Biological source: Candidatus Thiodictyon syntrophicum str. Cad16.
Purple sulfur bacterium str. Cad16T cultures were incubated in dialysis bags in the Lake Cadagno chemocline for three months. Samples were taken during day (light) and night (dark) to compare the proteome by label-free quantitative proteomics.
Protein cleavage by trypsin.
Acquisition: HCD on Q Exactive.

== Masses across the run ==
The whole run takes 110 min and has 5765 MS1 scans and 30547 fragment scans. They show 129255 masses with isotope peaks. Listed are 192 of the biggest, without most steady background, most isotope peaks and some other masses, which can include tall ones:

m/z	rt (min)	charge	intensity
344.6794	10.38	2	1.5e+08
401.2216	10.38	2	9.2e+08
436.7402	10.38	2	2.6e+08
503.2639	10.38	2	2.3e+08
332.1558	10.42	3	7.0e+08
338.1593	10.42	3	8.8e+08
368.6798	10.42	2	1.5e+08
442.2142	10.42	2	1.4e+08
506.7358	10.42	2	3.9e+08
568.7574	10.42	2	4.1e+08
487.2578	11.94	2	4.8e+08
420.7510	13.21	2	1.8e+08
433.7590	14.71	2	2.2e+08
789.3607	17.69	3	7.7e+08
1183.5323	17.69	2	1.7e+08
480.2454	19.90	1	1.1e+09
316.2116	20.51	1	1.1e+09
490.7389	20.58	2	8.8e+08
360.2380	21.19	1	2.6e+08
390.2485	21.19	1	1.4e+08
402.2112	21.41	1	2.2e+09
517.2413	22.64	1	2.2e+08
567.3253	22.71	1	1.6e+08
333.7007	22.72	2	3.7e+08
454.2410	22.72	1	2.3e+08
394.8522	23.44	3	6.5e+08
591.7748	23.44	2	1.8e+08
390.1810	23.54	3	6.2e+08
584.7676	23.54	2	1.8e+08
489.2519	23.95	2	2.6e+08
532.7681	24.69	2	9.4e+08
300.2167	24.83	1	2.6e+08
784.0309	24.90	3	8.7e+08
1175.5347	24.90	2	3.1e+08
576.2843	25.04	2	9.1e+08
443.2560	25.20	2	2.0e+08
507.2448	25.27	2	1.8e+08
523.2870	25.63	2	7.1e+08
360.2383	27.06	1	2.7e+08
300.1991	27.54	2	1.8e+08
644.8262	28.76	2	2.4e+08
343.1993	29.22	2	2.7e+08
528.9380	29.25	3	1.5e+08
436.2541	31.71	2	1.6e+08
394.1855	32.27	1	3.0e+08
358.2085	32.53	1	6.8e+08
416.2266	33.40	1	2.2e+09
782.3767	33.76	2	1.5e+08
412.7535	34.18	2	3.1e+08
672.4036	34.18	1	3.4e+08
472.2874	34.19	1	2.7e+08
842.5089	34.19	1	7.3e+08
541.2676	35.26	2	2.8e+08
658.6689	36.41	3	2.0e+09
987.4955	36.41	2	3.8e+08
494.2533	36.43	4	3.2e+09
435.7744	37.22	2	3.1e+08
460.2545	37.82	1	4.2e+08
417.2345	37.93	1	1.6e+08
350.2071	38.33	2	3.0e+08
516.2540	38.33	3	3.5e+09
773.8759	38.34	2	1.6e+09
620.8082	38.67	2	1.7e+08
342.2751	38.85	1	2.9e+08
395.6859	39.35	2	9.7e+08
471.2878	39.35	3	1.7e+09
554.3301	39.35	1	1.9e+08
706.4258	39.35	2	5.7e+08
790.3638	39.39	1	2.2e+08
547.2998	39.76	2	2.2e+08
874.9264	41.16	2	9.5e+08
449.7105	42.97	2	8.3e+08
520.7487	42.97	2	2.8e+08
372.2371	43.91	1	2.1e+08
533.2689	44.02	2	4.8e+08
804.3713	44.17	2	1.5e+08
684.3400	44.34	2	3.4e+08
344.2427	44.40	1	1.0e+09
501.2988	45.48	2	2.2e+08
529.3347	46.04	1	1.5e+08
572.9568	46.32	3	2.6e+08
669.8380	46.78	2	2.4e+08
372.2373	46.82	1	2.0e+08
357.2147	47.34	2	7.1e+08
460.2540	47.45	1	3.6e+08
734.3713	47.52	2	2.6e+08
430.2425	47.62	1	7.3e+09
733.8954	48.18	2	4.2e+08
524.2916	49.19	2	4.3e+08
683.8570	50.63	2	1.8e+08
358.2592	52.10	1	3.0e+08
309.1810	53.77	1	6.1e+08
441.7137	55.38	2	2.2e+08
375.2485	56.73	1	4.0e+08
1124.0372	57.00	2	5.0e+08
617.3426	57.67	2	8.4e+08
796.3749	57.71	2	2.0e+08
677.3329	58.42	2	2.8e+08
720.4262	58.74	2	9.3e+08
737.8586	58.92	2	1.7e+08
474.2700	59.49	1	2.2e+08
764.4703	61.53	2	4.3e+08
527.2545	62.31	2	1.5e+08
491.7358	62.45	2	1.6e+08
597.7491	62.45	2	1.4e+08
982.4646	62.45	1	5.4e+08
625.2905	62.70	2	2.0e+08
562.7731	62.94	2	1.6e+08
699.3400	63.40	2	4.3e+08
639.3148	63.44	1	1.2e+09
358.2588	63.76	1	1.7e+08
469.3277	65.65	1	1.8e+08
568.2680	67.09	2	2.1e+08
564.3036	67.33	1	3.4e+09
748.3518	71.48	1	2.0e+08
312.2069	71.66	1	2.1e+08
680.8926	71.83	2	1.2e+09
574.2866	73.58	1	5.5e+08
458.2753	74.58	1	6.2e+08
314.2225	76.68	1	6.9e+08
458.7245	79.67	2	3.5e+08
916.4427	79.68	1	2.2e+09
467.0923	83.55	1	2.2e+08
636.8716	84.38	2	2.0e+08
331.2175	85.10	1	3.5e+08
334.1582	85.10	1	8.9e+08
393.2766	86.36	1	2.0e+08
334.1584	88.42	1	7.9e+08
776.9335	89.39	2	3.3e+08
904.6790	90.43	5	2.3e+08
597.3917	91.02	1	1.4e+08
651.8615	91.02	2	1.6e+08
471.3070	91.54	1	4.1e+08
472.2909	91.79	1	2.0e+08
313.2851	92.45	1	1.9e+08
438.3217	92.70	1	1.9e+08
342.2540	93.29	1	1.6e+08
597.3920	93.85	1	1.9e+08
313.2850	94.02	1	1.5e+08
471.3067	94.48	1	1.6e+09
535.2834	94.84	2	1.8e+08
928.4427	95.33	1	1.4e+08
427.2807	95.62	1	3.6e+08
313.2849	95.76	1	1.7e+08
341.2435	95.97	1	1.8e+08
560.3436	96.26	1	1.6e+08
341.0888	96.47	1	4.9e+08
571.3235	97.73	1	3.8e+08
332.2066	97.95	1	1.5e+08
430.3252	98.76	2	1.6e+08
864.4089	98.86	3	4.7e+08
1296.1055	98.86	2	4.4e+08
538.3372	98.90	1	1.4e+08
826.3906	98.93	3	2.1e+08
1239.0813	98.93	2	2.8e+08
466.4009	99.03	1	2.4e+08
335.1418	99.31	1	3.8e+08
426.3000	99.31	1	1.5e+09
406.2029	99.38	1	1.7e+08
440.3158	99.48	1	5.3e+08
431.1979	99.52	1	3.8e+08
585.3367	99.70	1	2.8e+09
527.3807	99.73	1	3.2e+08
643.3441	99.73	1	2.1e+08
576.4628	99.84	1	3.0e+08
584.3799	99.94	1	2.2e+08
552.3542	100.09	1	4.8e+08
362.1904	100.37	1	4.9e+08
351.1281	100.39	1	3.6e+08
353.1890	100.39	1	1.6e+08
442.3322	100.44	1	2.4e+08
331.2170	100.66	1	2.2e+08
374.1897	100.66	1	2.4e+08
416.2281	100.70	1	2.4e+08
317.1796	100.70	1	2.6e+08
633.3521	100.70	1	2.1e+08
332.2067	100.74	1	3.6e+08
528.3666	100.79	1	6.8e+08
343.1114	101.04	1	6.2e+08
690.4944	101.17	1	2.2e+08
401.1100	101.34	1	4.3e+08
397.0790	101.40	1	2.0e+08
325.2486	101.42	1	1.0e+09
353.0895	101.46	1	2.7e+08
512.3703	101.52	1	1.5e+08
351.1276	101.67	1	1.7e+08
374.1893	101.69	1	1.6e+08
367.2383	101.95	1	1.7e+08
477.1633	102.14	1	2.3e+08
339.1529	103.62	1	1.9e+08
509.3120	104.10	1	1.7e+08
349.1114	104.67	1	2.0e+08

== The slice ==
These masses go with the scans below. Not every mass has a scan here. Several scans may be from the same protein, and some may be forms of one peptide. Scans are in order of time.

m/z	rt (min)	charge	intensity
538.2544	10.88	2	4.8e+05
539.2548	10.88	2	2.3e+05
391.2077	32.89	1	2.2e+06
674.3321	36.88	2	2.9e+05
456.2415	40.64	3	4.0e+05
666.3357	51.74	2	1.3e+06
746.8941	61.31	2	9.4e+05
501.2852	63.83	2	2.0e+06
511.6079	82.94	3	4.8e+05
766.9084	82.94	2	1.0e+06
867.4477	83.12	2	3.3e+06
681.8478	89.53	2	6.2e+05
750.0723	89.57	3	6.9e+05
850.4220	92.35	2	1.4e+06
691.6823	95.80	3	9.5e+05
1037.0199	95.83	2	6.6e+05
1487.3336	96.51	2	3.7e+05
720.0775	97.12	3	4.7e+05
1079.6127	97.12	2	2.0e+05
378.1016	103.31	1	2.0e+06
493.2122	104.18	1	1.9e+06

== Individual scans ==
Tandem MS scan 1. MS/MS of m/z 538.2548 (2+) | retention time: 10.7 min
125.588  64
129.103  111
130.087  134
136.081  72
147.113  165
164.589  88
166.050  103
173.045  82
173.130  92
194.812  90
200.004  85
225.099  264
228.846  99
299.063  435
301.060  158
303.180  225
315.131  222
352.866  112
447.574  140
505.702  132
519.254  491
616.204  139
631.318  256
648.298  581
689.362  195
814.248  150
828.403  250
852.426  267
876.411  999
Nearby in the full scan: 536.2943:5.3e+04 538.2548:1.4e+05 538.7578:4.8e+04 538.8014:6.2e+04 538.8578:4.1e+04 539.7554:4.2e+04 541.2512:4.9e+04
Sequences that fit:
* AQDLESEQR [confident, 99%]
From: Uncharacterized protein (THSYN_15405, A0A2K8U9B9, Candidatus Thiodictyon)
Annotated peaks:
y2 303.18
b3 315.13
y4 519.25
y5 648.30
y7 876.41

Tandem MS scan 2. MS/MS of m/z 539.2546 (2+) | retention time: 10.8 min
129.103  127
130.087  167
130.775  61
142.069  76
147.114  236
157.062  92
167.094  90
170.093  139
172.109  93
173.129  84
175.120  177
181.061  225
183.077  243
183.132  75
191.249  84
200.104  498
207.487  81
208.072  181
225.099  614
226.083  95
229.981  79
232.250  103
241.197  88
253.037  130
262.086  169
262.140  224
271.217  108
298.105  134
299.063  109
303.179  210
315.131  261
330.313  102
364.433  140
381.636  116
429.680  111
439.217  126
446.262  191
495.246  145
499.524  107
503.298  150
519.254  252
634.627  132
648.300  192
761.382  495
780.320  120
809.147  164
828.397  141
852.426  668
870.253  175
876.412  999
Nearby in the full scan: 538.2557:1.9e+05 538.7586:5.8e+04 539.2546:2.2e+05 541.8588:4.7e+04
Sequences that fit:
* AQDLESEQR selected as M+2 [fairly confident, 90%]
From: Uncharacterized protein (THSYN_15405, A0A2K8U9B9, Candidatus Thiodictyon)
Annotated peaks:
a2 172.11
y1 175.12
b2-17 183.08
b2 200.10
b3-17 298.11
y2 303.18
b3 315.13
y4 519.25
y5 648.30
y6 761.38
y7 876.41

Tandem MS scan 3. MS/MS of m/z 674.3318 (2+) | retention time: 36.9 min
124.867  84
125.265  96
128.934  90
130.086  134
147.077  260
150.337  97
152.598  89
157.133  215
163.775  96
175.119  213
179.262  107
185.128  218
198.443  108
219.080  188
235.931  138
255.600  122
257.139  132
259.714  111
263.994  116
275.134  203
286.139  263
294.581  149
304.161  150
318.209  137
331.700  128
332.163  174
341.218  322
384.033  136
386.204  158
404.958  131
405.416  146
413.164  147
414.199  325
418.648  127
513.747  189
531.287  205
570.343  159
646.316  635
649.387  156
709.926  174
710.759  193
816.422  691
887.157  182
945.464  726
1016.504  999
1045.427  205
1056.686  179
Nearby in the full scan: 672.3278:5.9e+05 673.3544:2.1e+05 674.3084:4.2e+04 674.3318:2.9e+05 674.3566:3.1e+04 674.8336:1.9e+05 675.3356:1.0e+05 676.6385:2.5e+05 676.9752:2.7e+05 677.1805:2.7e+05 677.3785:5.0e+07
Sequences that fit:
* ALM(+15.99)AEAVDQVER [confident, 99%]
From: Uncharacterized protein (THSYN_15405, A0A2K8U9B9, Candidatus Thiodictyon)
Annotated peaks:
a2 157.13
y1 175.12
b2 185.13
internal M(+15.99)A 219.08
internal AVD 286.14
y2 304.16
b3 332.16
y3-17 386.20
internal AVDQ 414.20
y4 531.29
y5 646.32
y7 816.42
y8 945.46
y9 1016.50

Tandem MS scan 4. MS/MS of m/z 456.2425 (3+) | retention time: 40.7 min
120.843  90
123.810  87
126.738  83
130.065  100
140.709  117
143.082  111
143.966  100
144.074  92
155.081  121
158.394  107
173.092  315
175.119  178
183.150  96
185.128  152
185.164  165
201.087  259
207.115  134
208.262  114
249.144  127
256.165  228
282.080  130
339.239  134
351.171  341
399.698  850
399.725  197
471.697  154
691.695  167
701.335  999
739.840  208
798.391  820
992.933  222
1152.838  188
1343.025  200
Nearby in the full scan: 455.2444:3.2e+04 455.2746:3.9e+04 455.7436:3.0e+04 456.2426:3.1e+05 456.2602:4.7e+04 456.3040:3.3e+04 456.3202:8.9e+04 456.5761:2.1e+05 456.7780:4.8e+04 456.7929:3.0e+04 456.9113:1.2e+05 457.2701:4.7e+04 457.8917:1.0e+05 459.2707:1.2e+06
Sequences that fit:
* AELAALPPEYHR [fairly confident, 90%]
From: Ribosomal protein uL3 glutamine methyltransferase (prmB, A0A2K8UAJ9, Candidatus Thiodictyon)
Annotated peaks:
internal AA 143.08
a2 173.09
y1 175.12
internal LA 185.13
b2 201.09
internal LAA 256.17
y5(2+) 351.17
y6(2+) 399.70
y5 701.34
y6 798.39

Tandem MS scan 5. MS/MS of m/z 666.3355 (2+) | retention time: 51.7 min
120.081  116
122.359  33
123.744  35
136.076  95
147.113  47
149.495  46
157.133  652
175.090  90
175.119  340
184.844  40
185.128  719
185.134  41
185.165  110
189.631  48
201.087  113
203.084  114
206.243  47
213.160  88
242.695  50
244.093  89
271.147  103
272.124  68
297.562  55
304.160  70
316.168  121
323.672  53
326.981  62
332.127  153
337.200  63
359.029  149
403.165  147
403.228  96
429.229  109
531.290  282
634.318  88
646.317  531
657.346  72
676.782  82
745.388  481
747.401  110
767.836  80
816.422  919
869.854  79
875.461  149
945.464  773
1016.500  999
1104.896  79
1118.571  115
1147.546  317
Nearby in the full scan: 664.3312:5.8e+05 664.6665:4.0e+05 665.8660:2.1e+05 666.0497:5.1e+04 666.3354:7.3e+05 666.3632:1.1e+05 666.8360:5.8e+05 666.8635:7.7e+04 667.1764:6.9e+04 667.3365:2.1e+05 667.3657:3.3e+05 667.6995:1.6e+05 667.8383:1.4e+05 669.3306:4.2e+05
Relative to scan 3, this peptide measures about 15.99 Da lighter. Recurring here: that scan's b2, y1, y2, y4, y5, y7, y8 and y9. Moved by the same mass: scan 3's b3 to 316.17.
Sequences that fit:
* ALMAEAVDQVER [confident, 99%]
From: Uncharacterized protein (THSYN_15405, A0A2K8U9B9, Candidatus Thiodictyon)
Annotated peaks:
a2 157.13
internal MA-28 175.09
y1 175.12
b2 185.13
internal AE 201.09
internal MA 203.08
internal DQ 244.09
internal AEA 272.12
y2 304.16
b3 316.17
internal MAE 332.13
internal MAEA 403.17
y3 403.23
y4 531.29
y5 646.32
y6 745.39
y7 816.42
y8 945.46
y9 1016.50
y10 1147.55

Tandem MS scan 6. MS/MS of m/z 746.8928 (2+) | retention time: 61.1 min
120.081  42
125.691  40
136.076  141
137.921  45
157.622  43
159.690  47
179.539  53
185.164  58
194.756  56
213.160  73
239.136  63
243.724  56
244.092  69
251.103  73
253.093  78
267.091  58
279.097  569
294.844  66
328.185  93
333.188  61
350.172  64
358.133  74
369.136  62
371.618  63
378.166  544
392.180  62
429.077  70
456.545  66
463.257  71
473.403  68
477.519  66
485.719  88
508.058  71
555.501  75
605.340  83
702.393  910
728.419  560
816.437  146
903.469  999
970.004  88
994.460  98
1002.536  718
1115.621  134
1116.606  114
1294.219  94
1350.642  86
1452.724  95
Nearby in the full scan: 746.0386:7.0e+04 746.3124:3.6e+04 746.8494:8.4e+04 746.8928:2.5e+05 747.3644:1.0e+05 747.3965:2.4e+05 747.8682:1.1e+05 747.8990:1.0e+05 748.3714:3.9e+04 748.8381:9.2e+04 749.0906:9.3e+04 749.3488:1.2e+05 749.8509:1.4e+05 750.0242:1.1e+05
Sequences that fit:
* YDVIVSNPPYVAR [confident, 99%]
From: Ribosomal protein uL3 glutamine methyltransferase (prmB, A0A2K8UAJ9, Candidatus Thiodictyon)
Annotated peaks:
imm Y 136.08
internal VI-28 185.16
internal VI 213.16
a2 251.10
b2 279.10
internal DVI 328.19
a3 350.17
b3 378.17
y5 605.34
y6 702.39
y7 816.44
y8 903.47
y9 1002.54
y10 1115.62

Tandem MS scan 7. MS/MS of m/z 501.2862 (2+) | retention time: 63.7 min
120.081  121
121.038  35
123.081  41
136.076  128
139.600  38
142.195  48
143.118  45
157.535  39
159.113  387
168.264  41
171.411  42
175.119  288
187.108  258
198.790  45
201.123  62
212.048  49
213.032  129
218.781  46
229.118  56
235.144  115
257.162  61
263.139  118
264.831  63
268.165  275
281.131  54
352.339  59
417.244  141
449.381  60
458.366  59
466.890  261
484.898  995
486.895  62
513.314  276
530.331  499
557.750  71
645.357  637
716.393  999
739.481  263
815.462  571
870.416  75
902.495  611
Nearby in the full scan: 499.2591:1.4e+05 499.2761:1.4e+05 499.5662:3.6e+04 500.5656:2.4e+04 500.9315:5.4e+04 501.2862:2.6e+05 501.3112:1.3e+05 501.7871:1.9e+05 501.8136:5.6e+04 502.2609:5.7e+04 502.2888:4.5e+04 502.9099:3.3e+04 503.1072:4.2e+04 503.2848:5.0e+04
Sequences that fit:
* VSVADLIER [confident, 99%]
From: Ribosomal protein uL3 glutamine methyltransferase (prmB, A0A2K8UAJ9, Candidatus Thiodictyon)
Annotated peaks:
a2 159.11
y1 175.12
b2 187.11
internal DL-28 201.12
internal DL 229.12
b3-18 268.17
y3 417.24
y4 530.33
y5 645.36
y6 716.39
y7 815.46
y8 902.50

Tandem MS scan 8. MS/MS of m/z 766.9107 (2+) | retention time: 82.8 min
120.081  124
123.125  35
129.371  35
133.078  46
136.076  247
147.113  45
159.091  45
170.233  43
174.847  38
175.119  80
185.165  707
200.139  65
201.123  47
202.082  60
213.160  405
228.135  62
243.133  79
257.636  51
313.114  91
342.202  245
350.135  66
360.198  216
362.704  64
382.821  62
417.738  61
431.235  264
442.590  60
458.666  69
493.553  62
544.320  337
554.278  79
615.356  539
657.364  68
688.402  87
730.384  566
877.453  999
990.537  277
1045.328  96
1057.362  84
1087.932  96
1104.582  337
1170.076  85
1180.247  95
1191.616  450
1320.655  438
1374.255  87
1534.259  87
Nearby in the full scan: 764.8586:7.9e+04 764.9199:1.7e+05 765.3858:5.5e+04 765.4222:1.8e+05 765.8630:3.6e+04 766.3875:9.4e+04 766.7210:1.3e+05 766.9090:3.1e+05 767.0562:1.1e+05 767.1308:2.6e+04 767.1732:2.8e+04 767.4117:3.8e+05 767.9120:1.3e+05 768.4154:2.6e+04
Sequences that fit:
* VLESNLFDALAGQR [confident, 99%]
From: Ribosomal protein uL3 glutamine methyltransferase (prmB, A0A2K8UAJ9, Candidatus Thiodictyon)
Annotated peaks:
imm F 120.08
y1 175.12
a2 185.17
internal NL-28 200.14
internal SN 202.08
b2 213.16
internal NL 228.14
internal LE 243.13
b3 342.20
y3 360.20
y4 431.24
y5 544.32
y6 615.36
y7 730.38
y8 877.45
y9 990.54
y10 1104.58
y11 1191.62
y12 1320.66

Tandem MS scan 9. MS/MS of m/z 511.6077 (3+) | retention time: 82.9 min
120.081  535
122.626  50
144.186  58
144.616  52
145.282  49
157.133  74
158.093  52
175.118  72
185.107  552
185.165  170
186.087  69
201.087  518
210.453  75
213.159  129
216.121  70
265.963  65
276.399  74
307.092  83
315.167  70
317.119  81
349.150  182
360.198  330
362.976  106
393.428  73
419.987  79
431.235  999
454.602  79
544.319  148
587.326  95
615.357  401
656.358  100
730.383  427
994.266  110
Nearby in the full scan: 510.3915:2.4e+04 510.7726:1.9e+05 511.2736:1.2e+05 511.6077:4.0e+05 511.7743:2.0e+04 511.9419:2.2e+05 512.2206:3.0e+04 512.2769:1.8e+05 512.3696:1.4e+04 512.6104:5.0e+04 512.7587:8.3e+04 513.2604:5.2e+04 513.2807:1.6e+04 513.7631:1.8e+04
Same neutral mass as scan 8, at another charge and at about the same time. The peaks in common include that scan's b2, y1, y3, y4, y5, y6 and y7.
Sequences that fit:
* VLESNLFDALAGQR [confident, 99%]
From: Ribosomal protein uL3 glutamine methyltransferase (prmB, A0A2K8UAJ9, Candidatus Thiodictyon)
Annotated peaks:
imm F 120.08
y1-17 158.09
y1 175.12
a2 185.17
internal GQ 186.09
b2 213.16
y4(2+) 216.12
internal SNL 315.17
y3 360.20
y4 431.24
y5 544.32
y6 615.36
b6 656.36
y7 730.38

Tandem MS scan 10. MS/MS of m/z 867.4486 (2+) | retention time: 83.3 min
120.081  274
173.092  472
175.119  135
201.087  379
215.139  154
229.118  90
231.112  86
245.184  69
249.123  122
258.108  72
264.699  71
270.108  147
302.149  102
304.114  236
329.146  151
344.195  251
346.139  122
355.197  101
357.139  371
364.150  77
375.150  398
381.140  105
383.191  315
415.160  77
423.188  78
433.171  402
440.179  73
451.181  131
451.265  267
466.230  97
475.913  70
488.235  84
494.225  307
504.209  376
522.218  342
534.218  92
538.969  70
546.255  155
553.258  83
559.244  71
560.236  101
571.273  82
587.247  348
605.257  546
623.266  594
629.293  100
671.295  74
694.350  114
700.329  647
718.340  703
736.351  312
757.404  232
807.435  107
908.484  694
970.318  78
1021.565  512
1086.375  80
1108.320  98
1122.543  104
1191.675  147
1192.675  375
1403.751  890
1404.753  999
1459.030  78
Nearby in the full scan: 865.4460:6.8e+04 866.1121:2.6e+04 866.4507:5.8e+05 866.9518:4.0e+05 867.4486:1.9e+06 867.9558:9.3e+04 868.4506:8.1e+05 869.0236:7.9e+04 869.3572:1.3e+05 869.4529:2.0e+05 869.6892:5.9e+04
Sequences that fit:
* AEQPDGLITIQDYIR selected as M+2 [fairly confident, 90%]
From: Ribosomal protein uL3 glutamine methyltransferase (prmB, A0A2K8UAJ9, Candidatus Thiodictyon)
Annotated peaks:
a2 173.09
y1 175.12
b2 201.09
internal PDG 270.11
b3 329.15
internal PDGL 383.19
y3 451.27
y5 694.35
y13-18(2+) 757.40
y6 807.44
y7 908.48
y8 1021.57
y10 1191.68
y10 13C 1192.68
y12 1403.75
y12 13C 1404.75

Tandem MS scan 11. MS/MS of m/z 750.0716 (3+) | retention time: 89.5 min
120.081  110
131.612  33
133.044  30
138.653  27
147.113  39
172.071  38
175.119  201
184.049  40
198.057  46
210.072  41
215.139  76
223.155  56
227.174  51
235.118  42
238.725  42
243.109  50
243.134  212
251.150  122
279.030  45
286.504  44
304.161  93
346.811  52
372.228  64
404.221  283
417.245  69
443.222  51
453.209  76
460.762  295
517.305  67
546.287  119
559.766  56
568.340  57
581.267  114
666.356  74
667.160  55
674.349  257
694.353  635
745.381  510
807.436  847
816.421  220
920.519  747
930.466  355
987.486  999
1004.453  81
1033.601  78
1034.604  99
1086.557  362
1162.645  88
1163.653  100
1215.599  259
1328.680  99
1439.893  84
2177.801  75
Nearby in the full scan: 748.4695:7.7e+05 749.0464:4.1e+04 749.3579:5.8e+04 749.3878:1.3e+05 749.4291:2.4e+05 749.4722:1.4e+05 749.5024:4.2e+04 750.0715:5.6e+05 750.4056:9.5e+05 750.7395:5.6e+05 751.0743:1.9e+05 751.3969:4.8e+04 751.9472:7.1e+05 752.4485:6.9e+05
Sequences that fit:
* HLSEGGILILEVGNAAQELER [confident, 99%]
From: Ribosomal protein uL3 glutamine methyltransferase (prmB, A0A2K8UAJ9, Candidatus Thiodictyon)
Annotated peaks:
internal GN 172.07
y1 175.12
internal LE-28 215.14
a2 223.16
internal IL 227.17
internal GNA 243.11
internal LE 243.13
b2 251.15
y2 304.16
b8(2+) 404.22
y3 417.25
b9(2+) 460.76
b10(2+) 517.31
y4 546.29
b6 581.27
a7 666.36
y5 674.35
b7 694.35
y6 745.38
b8 807.44
y7 816.42
b9 920.52
y8 930.47
y9 987.49
b10 1033.60
b10 13C 1034.60
y10 1086.56
b11 1162.65
b11 13C 1163.65
y11 1215.60
y12 1328.68

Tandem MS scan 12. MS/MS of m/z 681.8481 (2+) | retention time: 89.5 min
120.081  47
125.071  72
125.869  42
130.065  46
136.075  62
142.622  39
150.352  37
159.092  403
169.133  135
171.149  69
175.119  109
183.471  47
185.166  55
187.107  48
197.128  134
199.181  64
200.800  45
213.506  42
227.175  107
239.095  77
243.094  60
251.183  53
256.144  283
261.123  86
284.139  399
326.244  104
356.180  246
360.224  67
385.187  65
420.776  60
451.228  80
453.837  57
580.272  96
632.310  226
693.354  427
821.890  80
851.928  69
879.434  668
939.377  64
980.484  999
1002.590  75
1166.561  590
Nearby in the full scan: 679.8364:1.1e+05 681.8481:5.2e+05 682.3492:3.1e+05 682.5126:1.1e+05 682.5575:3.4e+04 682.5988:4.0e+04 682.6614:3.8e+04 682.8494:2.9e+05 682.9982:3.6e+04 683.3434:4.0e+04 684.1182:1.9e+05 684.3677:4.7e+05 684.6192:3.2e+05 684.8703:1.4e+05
Sequences that fit:
* VPWTWLEFER [confident, 99%]
From: Ribosomal protein uL3 glutamine methyltransferase (prmB, A0A2K8UAJ9, Candidatus Thiodictyon)
Annotated peaks:
imm F 120.08
imm W 159.09
a2 169.13
y1 175.12
b2 197.13
internal PW-28 256.14
internal PW 284.14
internal PWT 385.19
y3 451.23
y4 580.27
y9(2+) 632.31
y5 693.35
y6 879.43
y7 980.48
y8 1166.56

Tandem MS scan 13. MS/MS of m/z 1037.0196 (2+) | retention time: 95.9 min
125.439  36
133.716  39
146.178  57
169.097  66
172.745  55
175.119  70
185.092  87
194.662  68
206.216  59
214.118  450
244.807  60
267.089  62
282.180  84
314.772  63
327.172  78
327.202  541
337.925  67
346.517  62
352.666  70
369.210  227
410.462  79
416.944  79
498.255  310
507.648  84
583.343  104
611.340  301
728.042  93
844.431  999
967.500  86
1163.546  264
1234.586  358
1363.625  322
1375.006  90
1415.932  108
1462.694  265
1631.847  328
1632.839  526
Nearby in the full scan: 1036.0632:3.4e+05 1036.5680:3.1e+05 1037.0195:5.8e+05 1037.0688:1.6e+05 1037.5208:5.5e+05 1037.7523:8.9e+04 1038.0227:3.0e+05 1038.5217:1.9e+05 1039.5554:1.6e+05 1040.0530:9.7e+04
Sequences that fit:
* SPIAELVEAGFDPWIDSAR [confident, 99%]
From: Ribosomal protein uL3 glutamine methyltransferase (prmB, A0A2K8UAJ9, Candidatus Thiodictyon)
Annotated peaks:
y1 175.12
b2 185.09
internal PIA 282.18
b4 369.21
b5 498.26
a6 583.34
b6 611.34
y7 844.43
b10 967.50
y10 1163.55
y11 1234.59
y12 1363.63
y13 1462.69

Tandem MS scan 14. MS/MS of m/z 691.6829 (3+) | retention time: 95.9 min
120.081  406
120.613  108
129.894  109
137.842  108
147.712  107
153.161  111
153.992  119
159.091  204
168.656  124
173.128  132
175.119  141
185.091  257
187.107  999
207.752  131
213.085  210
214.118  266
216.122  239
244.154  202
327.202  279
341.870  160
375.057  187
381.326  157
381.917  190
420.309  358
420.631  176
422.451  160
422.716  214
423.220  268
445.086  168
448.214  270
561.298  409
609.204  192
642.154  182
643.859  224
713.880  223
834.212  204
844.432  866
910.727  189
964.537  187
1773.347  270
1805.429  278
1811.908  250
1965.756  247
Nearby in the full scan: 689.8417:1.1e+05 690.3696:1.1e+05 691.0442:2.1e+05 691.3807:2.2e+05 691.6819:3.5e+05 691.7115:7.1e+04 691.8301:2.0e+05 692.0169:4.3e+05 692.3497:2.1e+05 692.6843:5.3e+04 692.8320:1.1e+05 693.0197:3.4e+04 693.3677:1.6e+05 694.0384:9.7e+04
Same neutral mass as scan 13, in a different charge state and at about the same time. Recurring here: scan 13's b2, y1 and y7.
Sequences that fit:
* SPIAELVEAGFDPWIDSAR [fairly confident, 90%]
From: Ribosomal protein uL3 glutamine methyltransferase (prmB, A0A2K8UAJ9, Candidatus Thiodictyon)
Annotated peaks:
imm F 120.08
imm W 159.09
y1 175.12
b2 185.09
y7(2+) 422.72
y4 448.21
y5 561.30
y7 844.43

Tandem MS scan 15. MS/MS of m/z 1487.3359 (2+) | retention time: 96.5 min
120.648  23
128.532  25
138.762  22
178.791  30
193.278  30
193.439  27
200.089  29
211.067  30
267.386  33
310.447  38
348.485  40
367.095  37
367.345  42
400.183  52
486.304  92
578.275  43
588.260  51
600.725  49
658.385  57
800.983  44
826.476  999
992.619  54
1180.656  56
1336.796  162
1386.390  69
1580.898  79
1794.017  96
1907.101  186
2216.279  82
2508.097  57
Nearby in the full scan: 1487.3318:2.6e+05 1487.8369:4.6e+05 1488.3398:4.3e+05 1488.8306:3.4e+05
Sequences that fit:
* AVPTNSTSPLVLITGADGINLIPAATPLTR [tentative, 60%]
* something else [tentative, 40%]
From: Uncharacterized protein (THSYN_15405, A0A2K8U9B9, Candidatus Thiodictyon), if the peptide is right
Annotated peaks:
internal PTNS 400.18
y4 486.30
internal PTNSTS 588.26
y6 658.39
y8 826.48
b12 1180.66
y13 1336.80
y18 1794.02
y19 1907.10
y22 2216.28

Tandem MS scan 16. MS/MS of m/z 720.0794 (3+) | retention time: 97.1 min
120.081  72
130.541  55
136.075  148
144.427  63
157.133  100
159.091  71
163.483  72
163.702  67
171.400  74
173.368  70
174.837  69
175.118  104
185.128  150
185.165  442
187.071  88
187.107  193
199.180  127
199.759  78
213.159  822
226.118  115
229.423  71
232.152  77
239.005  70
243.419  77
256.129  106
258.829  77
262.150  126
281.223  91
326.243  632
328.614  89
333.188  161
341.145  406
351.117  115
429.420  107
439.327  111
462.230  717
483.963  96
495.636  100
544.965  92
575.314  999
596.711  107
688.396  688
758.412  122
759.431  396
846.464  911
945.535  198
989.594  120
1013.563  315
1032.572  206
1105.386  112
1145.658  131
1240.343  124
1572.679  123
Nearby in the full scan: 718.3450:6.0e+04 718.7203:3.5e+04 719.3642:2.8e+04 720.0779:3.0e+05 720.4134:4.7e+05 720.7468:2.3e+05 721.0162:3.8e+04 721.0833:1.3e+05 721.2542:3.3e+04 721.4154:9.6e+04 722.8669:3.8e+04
Sequences that fit:
* VLLLPQDYALSVSALIEASR [confident, 99%]
From: Uncharacterized protein (THSYN_15405, A0A2K8U9B9, Candidatus Thiodictyon)
Annotated peaks:
imm Y 136.08
internal AL-28 157.13
y1 175.12
internal AL 185.13
a2 185.17
internal SV 187.11
b2 213.16
internal PQ 226.12
y2 262.15
b3 326.24
y3 333.19
internal PQD 341.15
b4 439.33
y4 462.23
y5 575.31
y6 688.40
y7 759.43
y8 846.46
y9 945.54
b9 1013.56
y10 1032.57
y11 1145.66

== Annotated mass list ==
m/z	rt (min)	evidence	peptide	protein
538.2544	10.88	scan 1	AQDLESEQR	Uncharacterized protein (A0A2K8U9B9)
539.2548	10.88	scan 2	AQDLESEQR selected as M+2	Uncharacterized protein (A0A2K8U9B9)
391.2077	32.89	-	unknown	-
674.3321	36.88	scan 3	ALM(+15.99)AEAVDQVER	Uncharacterized protein (A0A2K8U9B9)
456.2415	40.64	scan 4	AELAALPPEYHR	prmB
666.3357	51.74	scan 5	ALMAEAVDQVER	Uncharacterized protein (A0A2K8U9B9)
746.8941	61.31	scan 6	YDVIVSNPPYVAR	prmB
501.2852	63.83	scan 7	VSVADLIER	prmB
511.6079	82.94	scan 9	VLESNLFDALAGQR	prmB
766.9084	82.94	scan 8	VLESNLFDALAGQR	prmB
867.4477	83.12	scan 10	AEQPDGLITIQDYIR selected as M+2	prmB
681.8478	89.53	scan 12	VPWTWLEFER	prmB
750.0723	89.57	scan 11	HLSEGGILILEVGNAAQELER	prmB
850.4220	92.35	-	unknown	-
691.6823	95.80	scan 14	SPIAELVEAGFDPWIDSAR	prmB
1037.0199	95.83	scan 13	SPIAELVEAGFDPWIDSAR	prmB
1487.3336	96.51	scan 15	AVPTNSTSPLVLITGADGINLIPAATPLTR (uncertain)	Uncharacterized protein (A0A2K8U9B9), if the peptide is right
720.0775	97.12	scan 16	VLLLPQDYALSVSALIEASR	Uncharacterized protein (A0A2K8U9B9)
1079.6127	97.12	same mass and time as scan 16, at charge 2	VLLLPQDYALSVSALIEASR	Uncharacterized protein (A0A2K8U9B9)
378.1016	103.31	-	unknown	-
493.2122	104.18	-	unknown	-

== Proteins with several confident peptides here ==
- Scans 1, 2, 3, 5 and 16: 3 peptides of Uncharacterized protein (THSYN_15405, A0A2K8U9B9, Candidatus Thiodictyon). These scans cover residues 42-50, 95-114 and 335-346 of its 1377 residues. Scan 15 may belong here too.
- Scans 4, 6, 7, 8, 9, 10, 11, 12, 13 and 14: 8 peptides of Ribosomal protein uL3 glutamine methyltransferase (prmB, A0A2K8UAJ9, Candidatus Thiodictyon). These scans cover residues 2-16, 69-77, 110-128, 183-221, 247-267 and 272-281 of its 304 residues.